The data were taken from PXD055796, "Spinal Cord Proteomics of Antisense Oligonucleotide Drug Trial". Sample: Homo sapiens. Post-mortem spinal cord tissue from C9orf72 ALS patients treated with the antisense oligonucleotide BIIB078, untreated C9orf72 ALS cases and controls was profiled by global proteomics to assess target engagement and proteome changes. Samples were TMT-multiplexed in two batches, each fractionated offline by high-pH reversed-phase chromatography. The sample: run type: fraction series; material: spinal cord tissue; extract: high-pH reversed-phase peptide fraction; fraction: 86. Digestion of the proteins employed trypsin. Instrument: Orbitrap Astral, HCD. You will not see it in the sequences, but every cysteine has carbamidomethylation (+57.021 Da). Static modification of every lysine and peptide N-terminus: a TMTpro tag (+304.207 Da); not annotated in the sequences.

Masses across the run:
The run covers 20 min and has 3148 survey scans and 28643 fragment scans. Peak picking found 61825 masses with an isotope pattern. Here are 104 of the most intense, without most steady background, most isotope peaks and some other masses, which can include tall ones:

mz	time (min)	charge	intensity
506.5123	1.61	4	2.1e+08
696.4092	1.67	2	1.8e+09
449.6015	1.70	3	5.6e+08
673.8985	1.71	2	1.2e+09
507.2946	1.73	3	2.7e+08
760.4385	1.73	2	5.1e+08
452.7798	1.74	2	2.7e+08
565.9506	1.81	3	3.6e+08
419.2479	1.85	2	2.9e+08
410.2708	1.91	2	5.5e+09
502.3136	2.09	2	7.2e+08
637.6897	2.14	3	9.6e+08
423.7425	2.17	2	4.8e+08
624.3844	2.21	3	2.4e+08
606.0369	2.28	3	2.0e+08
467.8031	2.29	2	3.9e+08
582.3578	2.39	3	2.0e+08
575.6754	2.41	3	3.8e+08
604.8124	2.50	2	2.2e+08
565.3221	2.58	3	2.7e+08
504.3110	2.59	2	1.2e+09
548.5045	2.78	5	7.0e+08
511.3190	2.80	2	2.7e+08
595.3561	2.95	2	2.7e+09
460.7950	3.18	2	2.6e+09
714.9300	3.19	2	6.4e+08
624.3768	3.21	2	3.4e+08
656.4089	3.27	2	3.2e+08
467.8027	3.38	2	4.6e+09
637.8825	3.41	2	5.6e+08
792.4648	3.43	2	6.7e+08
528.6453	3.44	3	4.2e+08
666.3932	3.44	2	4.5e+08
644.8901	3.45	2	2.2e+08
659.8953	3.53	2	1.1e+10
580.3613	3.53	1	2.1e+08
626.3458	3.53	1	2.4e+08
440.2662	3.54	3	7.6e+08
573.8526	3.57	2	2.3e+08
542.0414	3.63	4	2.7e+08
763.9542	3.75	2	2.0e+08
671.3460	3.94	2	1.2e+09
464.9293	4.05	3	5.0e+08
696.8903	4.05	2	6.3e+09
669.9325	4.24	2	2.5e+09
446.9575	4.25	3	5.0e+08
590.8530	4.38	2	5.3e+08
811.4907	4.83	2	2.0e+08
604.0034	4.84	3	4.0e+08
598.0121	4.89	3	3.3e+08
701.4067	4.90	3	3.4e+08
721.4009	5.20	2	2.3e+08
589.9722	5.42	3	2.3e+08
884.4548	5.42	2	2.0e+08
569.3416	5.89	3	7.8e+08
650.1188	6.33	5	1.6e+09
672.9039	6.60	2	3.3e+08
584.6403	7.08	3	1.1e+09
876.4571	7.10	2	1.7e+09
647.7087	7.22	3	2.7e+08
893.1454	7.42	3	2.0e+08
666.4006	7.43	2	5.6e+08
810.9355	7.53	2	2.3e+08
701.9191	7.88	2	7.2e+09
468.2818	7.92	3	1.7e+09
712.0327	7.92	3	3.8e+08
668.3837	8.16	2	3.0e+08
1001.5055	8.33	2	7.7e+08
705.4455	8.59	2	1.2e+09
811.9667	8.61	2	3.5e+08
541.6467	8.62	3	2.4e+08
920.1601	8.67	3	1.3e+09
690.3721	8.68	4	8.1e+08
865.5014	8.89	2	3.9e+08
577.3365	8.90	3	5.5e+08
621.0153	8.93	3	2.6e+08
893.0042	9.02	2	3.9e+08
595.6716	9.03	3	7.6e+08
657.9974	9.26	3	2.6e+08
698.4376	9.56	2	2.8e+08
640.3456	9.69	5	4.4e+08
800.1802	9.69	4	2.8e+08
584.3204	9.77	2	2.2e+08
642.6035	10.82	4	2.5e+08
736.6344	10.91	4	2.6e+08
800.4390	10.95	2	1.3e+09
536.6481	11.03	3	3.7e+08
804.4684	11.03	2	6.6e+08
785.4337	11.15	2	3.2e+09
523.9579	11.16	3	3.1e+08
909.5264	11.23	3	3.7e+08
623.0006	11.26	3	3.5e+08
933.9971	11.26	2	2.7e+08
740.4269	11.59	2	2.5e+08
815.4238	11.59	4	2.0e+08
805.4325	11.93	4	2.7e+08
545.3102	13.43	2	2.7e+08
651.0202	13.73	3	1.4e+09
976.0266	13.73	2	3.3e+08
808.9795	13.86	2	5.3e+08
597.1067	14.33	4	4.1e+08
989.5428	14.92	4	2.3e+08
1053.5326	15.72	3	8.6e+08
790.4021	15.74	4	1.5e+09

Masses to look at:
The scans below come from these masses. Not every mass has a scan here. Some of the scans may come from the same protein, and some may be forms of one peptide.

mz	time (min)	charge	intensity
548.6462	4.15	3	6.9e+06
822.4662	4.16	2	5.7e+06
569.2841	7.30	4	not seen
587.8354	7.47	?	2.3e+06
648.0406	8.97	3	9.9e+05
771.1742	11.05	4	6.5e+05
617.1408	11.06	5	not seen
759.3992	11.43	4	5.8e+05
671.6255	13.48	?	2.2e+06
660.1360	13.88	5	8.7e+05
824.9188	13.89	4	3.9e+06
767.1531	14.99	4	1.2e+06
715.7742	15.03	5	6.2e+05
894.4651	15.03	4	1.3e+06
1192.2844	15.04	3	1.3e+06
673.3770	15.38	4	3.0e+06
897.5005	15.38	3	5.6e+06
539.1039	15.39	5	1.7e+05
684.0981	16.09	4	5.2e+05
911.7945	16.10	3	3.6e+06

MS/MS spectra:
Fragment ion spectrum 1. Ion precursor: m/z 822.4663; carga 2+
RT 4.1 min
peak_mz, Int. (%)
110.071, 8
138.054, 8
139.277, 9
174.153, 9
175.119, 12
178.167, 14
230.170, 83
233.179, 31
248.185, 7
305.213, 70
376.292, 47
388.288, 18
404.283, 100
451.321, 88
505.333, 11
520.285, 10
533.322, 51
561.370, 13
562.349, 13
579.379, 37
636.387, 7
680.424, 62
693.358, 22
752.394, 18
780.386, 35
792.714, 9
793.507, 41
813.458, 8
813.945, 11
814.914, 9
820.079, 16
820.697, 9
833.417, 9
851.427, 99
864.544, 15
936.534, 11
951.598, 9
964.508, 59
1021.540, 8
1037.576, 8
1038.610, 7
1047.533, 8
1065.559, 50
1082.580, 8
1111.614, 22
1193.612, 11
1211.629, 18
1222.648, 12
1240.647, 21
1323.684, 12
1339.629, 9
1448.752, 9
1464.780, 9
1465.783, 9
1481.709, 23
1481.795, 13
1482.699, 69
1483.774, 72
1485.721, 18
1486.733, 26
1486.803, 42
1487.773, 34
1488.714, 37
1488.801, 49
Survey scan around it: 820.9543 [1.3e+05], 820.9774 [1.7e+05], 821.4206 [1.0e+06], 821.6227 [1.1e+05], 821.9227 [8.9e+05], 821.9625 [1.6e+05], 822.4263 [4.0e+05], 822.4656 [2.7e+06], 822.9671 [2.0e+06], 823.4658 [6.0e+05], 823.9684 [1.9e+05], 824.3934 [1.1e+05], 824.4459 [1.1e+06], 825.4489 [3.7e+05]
Annotated peaks: 404.283 b1, 851.427 b5, 451.321 y1, 305.213 intact tag, 680.424 y3, 964.508 b6, 533.322 b2, 1065.559 b7, 376.292 a1, 793.507 y4, 579.379 y2, 780.386 b4, 693.358 b3, 1111.614 y7, 1240.647 y8, 752.394 a4, 864.544 y5, 562.349 y2-NH3, 561.370 y2-H2O, 1222.648 y8-H2O, 505.333 a2, 813.945 parent-NH3++, 1193.612 b8, 833.417 b5-H2O, 1047.533 b7-H2O, 813.458 parent-H2O++
Likeliest peptide: VECSALTQK (very strong)
From: Cell division control protein 42 homolog (CDC42, P60953) (or a close relative)

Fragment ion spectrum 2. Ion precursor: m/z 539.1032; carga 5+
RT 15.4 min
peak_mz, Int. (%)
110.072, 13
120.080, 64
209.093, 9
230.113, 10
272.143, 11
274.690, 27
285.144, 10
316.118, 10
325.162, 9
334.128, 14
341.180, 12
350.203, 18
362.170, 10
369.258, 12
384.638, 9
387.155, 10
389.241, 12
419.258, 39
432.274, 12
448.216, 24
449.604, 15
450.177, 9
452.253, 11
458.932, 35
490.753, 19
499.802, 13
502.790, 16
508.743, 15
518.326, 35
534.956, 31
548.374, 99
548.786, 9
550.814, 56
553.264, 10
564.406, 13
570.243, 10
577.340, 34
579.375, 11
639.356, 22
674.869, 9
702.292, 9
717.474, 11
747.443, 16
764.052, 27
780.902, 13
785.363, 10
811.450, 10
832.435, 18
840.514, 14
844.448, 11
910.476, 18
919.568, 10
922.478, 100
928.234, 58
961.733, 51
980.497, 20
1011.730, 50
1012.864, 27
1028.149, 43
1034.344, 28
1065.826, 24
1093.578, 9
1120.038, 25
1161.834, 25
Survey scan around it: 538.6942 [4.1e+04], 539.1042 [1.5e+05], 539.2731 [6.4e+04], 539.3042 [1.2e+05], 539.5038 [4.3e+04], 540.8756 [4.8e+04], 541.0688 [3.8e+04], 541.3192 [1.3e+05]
Annotated peaks: 548.374 y2, 120.080 Imm-F, 550.814 y7++, 419.258 b1, 518.326 b2, 274.690 y2++, 980.497 b6, 389.241 y4++, 553.264 PPETQ internal, 362.170 VFD internal, 1093.578 b7
Likeliest peptide: NVFDEAILAALEPPETQPK picked at isotope +1 (strong)
From: a variant or close relative of Cell division control protein 42 homolog (CDC42, P60953)

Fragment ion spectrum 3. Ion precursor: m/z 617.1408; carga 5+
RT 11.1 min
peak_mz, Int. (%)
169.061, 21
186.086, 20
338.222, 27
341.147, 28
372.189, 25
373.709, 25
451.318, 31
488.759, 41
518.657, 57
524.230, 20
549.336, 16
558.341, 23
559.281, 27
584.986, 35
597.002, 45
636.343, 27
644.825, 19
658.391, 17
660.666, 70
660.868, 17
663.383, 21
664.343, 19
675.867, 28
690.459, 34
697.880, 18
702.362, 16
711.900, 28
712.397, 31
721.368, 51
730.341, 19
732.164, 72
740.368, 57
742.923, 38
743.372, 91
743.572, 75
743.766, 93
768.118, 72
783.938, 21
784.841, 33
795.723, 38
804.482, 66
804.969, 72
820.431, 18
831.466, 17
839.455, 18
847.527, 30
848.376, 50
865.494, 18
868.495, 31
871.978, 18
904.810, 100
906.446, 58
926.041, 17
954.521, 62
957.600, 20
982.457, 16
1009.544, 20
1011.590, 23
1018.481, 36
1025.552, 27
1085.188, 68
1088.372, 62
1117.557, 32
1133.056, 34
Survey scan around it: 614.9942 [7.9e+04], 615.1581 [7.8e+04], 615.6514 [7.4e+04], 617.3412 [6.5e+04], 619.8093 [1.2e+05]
Annotated peaks: 721.368 b4, 712.397 y10++, 451.318 y1, 636.343 a3, 1009.544 y6-NH3, 664.343 b3, 820.431 b5, 839.455 b21+++
Likeliest peptide: TEEGVNLGQALLENGIIHHVSDK (strong)
From: Phosphatidylinositol 3,4,5-trisphosphate-dependent Rac exchanger 1 protein (PREX1, Q8TCU6)

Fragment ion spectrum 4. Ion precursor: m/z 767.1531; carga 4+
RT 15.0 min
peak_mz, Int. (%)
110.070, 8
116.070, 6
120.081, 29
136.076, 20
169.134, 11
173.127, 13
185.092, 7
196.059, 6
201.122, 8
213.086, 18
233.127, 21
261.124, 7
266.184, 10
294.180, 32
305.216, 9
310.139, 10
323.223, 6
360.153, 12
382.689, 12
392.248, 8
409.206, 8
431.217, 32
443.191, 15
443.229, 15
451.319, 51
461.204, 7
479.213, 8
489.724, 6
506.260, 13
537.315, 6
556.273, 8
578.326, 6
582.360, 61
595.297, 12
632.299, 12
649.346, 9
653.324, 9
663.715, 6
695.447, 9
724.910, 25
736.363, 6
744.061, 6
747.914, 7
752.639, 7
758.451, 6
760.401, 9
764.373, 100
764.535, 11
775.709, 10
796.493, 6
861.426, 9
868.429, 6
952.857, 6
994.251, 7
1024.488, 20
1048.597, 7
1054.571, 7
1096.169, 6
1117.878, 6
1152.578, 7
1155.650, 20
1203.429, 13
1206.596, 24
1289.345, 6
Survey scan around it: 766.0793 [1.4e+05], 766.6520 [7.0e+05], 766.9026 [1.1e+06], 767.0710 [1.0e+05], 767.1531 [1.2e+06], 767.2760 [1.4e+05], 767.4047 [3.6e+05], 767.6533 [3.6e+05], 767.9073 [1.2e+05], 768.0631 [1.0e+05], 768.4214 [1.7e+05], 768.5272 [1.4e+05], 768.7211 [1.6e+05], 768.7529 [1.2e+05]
Annotated peaks: 764.373 b4, 582.360 y2, 451.319 y1, 294.180 PPV internal, 120.081 Imm-F, 724.910 y10++, 1206.596 b8-H2O, 233.127 PY-CO internal, 136.076 Imm-Y, 1155.650 y7, 1024.488 b6, 213.086 DP internal, 506.260 PPVPD internal, 173.127 LS-CO internal, 360.153 PDF internal, 310.139 DPP internal, 649.346 b3, 305.216 intact tag, 695.447 y3, 653.324 PPVPDF internal, 861.426 b5, 392.248 b1, 479.213 SIYD internal, 201.122 LS internal, 409.206 DPPV internal, 556.273 PVPDF internal, 185.092 DP-CO internal, 261.124 PY internal, 461.204 PDFT internal, 578.326 y7++, 796.493 y4
Likeliest peptide: SQEDPYLSIYDPPVPDFTIMK picked at isotope +2 (very strong)
From: Mannose-6-phosphate isomerase (MPI, P34949)

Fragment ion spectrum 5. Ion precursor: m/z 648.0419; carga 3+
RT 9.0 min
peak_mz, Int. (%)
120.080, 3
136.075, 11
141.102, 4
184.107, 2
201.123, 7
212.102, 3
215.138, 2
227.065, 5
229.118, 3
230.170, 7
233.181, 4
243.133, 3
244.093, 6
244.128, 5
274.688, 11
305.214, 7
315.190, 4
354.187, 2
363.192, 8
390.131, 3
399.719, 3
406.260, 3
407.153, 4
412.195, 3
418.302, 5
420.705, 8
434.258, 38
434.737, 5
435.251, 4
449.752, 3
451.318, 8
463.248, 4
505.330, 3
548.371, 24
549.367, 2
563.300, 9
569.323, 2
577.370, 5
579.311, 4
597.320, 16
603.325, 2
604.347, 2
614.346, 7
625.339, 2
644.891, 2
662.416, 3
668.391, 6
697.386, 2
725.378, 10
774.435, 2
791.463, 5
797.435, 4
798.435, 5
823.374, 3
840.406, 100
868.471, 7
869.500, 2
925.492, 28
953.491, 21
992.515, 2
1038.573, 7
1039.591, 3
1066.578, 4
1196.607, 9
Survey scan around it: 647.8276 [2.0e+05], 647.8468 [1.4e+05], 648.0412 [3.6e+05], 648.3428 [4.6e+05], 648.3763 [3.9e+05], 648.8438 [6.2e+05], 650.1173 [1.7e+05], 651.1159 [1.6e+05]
Annotated peaks: 925.492 b6, 548.371 y2, 274.688 y2++, 136.075 Imm-Y, 451.318 y1, 1038.573 b7, 868.471 b5, 305.214 intact tag, 668.391 b3, 418.302 b1, 791.463 y4, 797.435 b4, 505.330 b2, 662.416 y3, 774.435 y4-NH3
Likeliest peptide: ISYEAGILENPK (very strong)
From: Argininosuccinate synthase (ASS1, P00966)

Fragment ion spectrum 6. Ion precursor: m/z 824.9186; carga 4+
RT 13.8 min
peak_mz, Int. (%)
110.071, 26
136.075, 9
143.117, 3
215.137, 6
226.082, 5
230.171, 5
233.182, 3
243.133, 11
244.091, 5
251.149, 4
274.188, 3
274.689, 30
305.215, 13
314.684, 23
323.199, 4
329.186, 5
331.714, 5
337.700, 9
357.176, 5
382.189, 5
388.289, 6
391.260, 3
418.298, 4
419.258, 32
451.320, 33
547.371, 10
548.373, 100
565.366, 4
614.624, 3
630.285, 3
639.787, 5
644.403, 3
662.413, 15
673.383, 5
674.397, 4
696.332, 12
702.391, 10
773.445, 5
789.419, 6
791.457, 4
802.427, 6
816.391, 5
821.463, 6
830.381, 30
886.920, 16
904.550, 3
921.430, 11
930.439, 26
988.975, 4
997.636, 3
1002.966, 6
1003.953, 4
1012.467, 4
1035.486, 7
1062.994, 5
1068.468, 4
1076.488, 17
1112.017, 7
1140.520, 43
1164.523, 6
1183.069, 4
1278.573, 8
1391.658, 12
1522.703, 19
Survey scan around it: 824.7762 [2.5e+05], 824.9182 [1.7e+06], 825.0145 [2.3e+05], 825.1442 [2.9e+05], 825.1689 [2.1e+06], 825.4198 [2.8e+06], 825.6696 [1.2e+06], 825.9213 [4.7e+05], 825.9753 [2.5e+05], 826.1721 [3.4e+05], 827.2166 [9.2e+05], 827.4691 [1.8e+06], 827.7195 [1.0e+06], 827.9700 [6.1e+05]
Against scan 5, this peptide measures about 1354.54 Da heavier. Recurring here: that scan's y1, y2, y2++, y3 and y4.
Annotated peaks: 548.373 y2, 1140.520 b17++, 451.320 y1, 419.258 b1, 274.689 y2++, 830.381 b11++, 110.071 Imm-H, 930.439 b13++, 1522.703 b10, 1076.488 b15++, 886.920 b12++, 662.413 y3, 305.215 intact tag, 1391.658 b9, 243.133 LE internal, 921.430 b13-H2O++, 702.391 b3, 136.075 Imm-Y, 1278.573 b8, 1035.486 b6, 1112.017 b16++, 215.137 LE-CO internal, 789.419 b4, 1002.966 b14-H2O++, 1164.523 b7, 244.091 EN internal, 357.176 ENL internal, 226.082 EN-H2O internal, 382.189 LMH internal, 331.714 y3++, 773.445 y4-H2O, 791.457 y4, 674.397 a3, 251.149 HI internal, 323.199 y3-NH3++, 391.260 a1, 644.403 y3-H2O, 904.550 y5
Likeliest peptide: NPWSMDENLMHISYEAGILENPK (very strong)
From: Argininosuccinate synthase (ASS1, P00966)

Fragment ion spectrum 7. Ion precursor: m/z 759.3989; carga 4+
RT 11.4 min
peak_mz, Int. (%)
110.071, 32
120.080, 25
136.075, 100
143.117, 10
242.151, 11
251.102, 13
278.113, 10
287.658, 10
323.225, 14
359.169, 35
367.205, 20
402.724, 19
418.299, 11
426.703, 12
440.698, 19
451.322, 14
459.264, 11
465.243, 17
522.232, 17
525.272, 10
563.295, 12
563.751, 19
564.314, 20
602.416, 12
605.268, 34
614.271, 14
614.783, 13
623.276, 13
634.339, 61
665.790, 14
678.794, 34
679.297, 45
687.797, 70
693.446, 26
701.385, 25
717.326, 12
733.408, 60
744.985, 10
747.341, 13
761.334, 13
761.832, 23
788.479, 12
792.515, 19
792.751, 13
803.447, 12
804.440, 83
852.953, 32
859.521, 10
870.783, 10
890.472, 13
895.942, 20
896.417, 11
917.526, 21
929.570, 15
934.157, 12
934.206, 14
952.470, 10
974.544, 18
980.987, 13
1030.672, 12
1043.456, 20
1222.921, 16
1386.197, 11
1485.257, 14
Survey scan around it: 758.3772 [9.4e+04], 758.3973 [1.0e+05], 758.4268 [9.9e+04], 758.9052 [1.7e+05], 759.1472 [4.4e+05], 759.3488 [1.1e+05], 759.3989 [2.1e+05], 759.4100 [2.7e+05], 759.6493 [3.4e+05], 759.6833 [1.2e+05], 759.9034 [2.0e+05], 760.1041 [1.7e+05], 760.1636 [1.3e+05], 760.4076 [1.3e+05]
Annotated peaks: 804.440 b5, 634.339 b3, 733.408 b4, 110.071 Imm-H, 693.446 y3, 120.080 Imm-F, 701.385 y9++, 917.526 b6, 895.942 y12++, 792.515 y4, 974.544 b7, 929.570 y5, 451.322 y1, 980.987 y14++, 563.295 b2, 242.151 AVA internal, 952.470 y13++
Likeliest peptide: EEAVALGVGLCNN[+0.9840]GFMHHVLEK picked at isotope +1 (moderate) / EEAVALGVGLCN[+0.9840]NGFMHHVLEK picked at isotope +1 (very weak)
From: Phosphatidylinositol 3,4,5-trisphosphate-dependent Rac exchanger 1 protein (PREX1, Q8TCU6)

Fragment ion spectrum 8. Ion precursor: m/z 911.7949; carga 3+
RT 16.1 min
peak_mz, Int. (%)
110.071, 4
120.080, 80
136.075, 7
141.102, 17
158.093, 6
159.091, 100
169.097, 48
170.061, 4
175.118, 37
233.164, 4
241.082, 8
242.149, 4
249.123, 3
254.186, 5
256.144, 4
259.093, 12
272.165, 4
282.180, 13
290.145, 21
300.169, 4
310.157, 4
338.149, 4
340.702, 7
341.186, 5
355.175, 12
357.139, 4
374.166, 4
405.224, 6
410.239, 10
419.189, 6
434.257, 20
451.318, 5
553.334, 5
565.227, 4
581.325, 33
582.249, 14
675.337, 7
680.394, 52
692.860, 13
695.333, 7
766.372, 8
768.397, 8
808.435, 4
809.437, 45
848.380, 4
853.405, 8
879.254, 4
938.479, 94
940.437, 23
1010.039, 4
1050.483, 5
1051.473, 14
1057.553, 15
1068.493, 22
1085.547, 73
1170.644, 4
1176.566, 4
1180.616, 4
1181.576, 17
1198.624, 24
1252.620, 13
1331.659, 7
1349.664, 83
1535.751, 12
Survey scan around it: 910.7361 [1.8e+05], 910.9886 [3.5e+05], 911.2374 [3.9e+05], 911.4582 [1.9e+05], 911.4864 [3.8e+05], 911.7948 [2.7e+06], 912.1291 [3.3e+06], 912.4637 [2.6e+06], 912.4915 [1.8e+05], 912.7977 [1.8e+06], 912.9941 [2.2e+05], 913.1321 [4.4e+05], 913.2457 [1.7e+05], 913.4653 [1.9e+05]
Annotated peaks: 159.091 Imm-W, 938.479 b5, 1349.664 y12, 120.080 Imm-F, 1085.547 b6, 680.394 b3, 169.097 PA internal, 809.437 b4, 175.118 y1, 581.325 b2, 1198.624 b7, 940.437 y8, 1068.493 y9, 290.145 y2, 434.257 b1, 141.102 PA-CO internal, 1181.576 y10, 1057.553 a6, 1051.473 y9-NH3, 582.249 y4, 282.180 PAI internal, 1252.620 y11, 259.093 EE internal, 355.175 WPA internal, 1535.751 y13, 410.239 PAIQ internal, 853.405 y7, 766.372 y6, 241.082 EE-H2O internal, 695.333 y5, 675.337 y12++, 1331.659 y12-H2O, 136.075 Imm-Y, 419.189 y3, 158.093 y1-NH3, 1050.483 y9-H2O, 553.334 a2, 300.169 IW internal, 242.149 IQ internal, 1180.616 b7-H2O, 374.166 QSSA internal, 565.227 y4-NH3
Likeliest peptide: EFVEEFIWPAIQSSALYEDR (very strong)
From: Argininosuccinate synthase (ASS1, P00966)

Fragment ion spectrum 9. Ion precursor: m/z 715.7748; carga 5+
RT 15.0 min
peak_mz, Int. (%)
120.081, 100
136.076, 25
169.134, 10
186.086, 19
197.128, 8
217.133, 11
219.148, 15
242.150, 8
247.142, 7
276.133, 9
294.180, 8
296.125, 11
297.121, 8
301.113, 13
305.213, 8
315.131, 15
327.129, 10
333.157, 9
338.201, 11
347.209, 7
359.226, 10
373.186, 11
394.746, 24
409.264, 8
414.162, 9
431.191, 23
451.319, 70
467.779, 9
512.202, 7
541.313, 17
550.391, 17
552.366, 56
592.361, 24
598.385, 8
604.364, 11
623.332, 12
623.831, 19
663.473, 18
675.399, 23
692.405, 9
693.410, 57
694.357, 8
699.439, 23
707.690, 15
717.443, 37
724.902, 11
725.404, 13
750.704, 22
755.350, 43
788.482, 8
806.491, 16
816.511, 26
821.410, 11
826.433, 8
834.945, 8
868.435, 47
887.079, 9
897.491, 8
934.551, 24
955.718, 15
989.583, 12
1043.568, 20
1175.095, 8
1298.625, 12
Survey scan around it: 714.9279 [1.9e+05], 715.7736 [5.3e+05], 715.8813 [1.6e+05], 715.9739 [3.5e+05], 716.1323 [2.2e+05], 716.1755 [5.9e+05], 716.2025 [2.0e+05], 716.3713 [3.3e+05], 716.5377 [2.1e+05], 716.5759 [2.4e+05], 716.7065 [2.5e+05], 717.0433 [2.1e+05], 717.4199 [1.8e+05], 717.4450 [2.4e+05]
Annotated peaks: 120.081 Imm-F, 451.319 y1, 693.410 b4, 552.366 y2, 136.076 Imm-Y, 934.551 b6, 592.361 b3, 699.439 y3, 675.399 b4-H2O, 1043.568 y6, 806.491 b5, 315.131 EGQ internal, 333.157 GQF internal, 305.213 intact tag, 297.121 EGQ-H2O internal, 897.491 y5-NH3, 788.482 b5-H2O
Likeliest peptide: SSLTIQFVEGQFVDSYDPTIENTFTK (strong)
From: GTP-binding protein Rheb (RHEB, Q15382)

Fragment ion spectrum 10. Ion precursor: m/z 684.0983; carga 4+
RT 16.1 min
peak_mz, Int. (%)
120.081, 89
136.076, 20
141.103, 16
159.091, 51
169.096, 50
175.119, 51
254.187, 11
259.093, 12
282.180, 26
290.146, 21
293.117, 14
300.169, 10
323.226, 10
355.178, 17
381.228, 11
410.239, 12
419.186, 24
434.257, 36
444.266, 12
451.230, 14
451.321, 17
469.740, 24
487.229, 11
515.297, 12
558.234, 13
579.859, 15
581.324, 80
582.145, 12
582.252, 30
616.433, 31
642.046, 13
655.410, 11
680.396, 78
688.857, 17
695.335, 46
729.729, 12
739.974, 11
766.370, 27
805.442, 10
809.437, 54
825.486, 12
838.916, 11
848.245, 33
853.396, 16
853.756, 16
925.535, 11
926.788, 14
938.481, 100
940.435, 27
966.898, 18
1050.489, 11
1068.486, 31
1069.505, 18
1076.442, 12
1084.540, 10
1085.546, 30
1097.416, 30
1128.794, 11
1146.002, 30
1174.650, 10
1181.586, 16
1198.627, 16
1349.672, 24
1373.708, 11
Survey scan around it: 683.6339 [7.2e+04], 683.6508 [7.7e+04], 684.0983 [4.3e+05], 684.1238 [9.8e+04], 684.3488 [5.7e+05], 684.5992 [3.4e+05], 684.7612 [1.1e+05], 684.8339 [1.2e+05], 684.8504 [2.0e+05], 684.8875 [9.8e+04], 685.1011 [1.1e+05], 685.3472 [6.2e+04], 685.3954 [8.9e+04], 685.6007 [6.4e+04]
Same neutral mass as scan 8, in a different charge state and at about the same time. Recurring here: scan 8's y4, y5, y6, y7, y8, y9, y10 and y12.
Annotated peaks: 938.481 b5, 120.081 Imm-F, 581.324 b2, 680.396 b3, 809.437 b4, 175.119 y1, 159.091 Imm-W, 169.096 PA internal, 695.335 y5, 434.257 b1, 1068.486 y9, 1085.546 b6, 582.252 y4, 940.435 y8, 766.370 y6, 282.180 PAI internal, 1349.672 y12, 419.186 y3, 290.146 y2, 136.076 Imm-Y, 355.178 WPA internal, 141.103 PA-CO internal, 1198.627 b7, 853.396 y7, 1181.586 y10, 410.239 PAIQ internal, 259.093 EE internal, 1050.489 y9-H2O, 300.169 IW internal
Likeliest peptide: EFVEEFIWPAIQSSALYEDR (very strong)
From: Argininosuccinate synthase (ASS1, P00966)

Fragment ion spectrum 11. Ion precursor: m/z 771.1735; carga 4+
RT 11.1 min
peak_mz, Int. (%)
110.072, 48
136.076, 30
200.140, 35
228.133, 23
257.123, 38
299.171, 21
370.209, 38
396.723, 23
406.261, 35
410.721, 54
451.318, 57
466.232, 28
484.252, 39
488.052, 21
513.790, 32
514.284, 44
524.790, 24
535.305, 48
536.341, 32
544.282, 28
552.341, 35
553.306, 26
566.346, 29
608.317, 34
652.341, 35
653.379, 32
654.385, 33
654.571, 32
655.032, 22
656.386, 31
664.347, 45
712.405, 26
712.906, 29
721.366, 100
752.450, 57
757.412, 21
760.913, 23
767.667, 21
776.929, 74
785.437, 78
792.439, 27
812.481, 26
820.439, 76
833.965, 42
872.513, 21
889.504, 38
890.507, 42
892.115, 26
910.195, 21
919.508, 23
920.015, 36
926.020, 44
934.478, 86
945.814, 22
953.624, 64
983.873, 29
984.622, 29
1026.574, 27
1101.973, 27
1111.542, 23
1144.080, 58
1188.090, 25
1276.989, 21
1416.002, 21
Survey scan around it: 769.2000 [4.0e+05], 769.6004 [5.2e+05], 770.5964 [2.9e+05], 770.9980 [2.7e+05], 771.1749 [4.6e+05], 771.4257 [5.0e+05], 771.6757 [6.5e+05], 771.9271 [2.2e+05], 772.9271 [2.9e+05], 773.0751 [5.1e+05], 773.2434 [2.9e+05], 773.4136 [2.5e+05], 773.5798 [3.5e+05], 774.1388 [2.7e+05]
Same neutral mass as scan 3, at another charge and at about the same time. The peaks in common include scan 3's b3, b4, b5, y1 and y10++.
Annotated peaks: 721.366 b4, 934.478 b6, 820.439 b5, 776.929 y11++, 451.318 y1, 752.450 y4, 110.072 Imm-H, 535.305 b2, 664.347 b3, 890.507 y5 13C, 889.504 y5, 257.123 GQA internal, 370.209 LGQA internal, 406.261 b1, 513.790 y6++, 653.379 y3, 566.346 y2, 712.906 y10++ 13C, 1026.574 y6, 792.439 a5, 712.405 y10++, 299.171 LGQ internal
Likeliest peptide: TEEGVNLGQALLENGIIHHVSDK (very strong)
From: Phosphatidylinositol 3,4,5-trisphosphate-dependent Rac exchanger 1 protein (PREX1, Q8TCU6)

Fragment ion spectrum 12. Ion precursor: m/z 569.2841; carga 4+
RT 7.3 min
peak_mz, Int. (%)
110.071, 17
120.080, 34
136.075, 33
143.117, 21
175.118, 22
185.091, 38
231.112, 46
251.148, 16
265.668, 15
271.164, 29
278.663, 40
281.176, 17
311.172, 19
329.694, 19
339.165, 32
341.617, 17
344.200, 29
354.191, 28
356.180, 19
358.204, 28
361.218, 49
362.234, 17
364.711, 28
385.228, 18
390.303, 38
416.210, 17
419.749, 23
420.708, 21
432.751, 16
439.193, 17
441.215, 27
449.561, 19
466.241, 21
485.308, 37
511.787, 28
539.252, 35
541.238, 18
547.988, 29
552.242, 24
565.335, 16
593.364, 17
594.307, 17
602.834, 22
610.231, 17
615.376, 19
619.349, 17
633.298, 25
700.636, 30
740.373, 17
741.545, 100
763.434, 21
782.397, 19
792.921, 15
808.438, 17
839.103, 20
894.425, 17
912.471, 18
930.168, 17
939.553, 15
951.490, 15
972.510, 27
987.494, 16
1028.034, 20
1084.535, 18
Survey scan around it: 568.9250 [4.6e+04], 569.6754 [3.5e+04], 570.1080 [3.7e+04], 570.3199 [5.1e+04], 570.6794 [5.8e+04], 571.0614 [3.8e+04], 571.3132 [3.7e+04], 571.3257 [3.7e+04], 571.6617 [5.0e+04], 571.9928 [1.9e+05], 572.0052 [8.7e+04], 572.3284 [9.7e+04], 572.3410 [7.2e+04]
Annotated peaks: no ion series assigned
Likeliest peptide: not identified

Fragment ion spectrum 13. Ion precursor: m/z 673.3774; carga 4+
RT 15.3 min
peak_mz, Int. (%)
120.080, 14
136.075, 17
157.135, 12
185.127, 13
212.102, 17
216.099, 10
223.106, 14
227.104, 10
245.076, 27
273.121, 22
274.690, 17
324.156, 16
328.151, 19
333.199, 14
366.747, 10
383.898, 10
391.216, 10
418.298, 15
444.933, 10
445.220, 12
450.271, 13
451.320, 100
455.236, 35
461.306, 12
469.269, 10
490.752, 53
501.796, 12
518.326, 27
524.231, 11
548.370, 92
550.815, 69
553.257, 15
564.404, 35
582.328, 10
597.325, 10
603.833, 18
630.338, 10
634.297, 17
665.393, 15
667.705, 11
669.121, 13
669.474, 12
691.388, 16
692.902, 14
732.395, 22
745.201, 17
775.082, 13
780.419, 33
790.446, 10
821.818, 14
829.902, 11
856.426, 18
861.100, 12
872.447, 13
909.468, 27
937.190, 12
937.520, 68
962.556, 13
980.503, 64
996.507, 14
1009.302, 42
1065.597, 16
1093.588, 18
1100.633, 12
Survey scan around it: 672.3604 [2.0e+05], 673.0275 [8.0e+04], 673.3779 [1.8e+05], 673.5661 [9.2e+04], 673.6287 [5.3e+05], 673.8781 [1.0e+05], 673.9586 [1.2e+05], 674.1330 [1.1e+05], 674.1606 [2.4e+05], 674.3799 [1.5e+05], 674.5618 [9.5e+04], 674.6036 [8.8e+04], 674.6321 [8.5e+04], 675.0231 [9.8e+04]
Annotated peaks: 451.320 y1, 548.370 y2, 550.815 y7++, 980.503 b6, 780.419 b4, 518.326 b2, 909.468 b5, 328.151 PET internal, 1093.588 b7, 274.690 y2++, 324.156 EPP internal, 665.393 b3, 120.080 Imm-F, 669.121 parent-NH3++++, 1100.633 y7, 790.446 y12-H2O++
Likeliest peptide: NVFDEAILAALEPPETQPK (very strong)
From: a variant or close relative of Cell division control protein 42 homolog (CDC42, P60953)

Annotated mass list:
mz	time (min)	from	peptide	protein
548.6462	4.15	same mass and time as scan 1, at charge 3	VECSALTQK	CDC42 (or a close relative)
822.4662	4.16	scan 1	VECSALTQK	CDC42 (or a close relative)
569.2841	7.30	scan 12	not assigned	-
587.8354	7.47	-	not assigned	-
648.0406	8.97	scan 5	ISYEAGILENPK	ASS1
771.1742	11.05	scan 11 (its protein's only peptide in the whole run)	TEEGVNLGQALLENGIIHHVSDK	PREX1 (rests on one peptide)
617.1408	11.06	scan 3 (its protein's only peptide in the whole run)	TEEGVNLGQALLENGIIHHVSDK	PREX1 (rests on one peptide)
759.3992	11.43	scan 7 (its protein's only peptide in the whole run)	EEAVALGVGLCNN[+0.9840]GFMHHVLEK picked at isotope +1 (uncertain)	PREX1 (rests on one peptide)
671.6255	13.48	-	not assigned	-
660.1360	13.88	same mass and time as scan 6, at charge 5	NPWSMDENLMHISYEAGILENPK	ASS1
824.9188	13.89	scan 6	NPWSMDENLMHISYEAGILENPK	ASS1
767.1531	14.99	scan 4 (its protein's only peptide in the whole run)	SQEDPYLSIYDPPVPDFTIMK picked at isotope +2	MPI (rests on one peptide)
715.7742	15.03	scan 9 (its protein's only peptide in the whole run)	SSLTIQFVEGQFVDSYDPTIENTFTK	RHEB (rests on one peptide)
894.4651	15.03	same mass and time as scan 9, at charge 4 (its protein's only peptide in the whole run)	SSLTIQFVEGQFVDSYDPTIENTFTK	RHEB (rests on one peptide)
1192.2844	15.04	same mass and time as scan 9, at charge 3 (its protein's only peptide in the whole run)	SSLTIQFVEGQFVDSYDPTIENTFTK	RHEB (rests on one peptide)
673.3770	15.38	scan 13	NVFDEAILAALEPPETQPK	a variant or close relative of CDC42
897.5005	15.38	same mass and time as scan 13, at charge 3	NVFDEAILAALEPPETQPK	a variant or close relative of CDC42
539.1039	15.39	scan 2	NVFDEAILAALEPPETQPK picked at isotope +1	a variant or close relative of CDC42
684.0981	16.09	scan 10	EFVEEFIWPAIQSSALYEDR	ASS1
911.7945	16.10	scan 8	EFVEEFIWPAIQSSALYEDR	ASS1

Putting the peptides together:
- Scans 1, 2 and 13: 2 peptides of Cell division control protein 42 homolog (CDC42, P60953) or of its close relatives.
- Scans 3, 7 and 11: 2 peptides of Phosphatidylinositol 3,4,5-trisphosphate-dependent Rac exchanger 1 protein (PREX1, Q8TCU6). These scans cover residues 460-482 and 562-583 of its 1659 residues.
- Scans 5, 6, 8 and 10: 3 peptides of Argininosuccinate synthase (ASS1, P00966). These scans cover residues 67-86 and 177-199 of its 412 residues.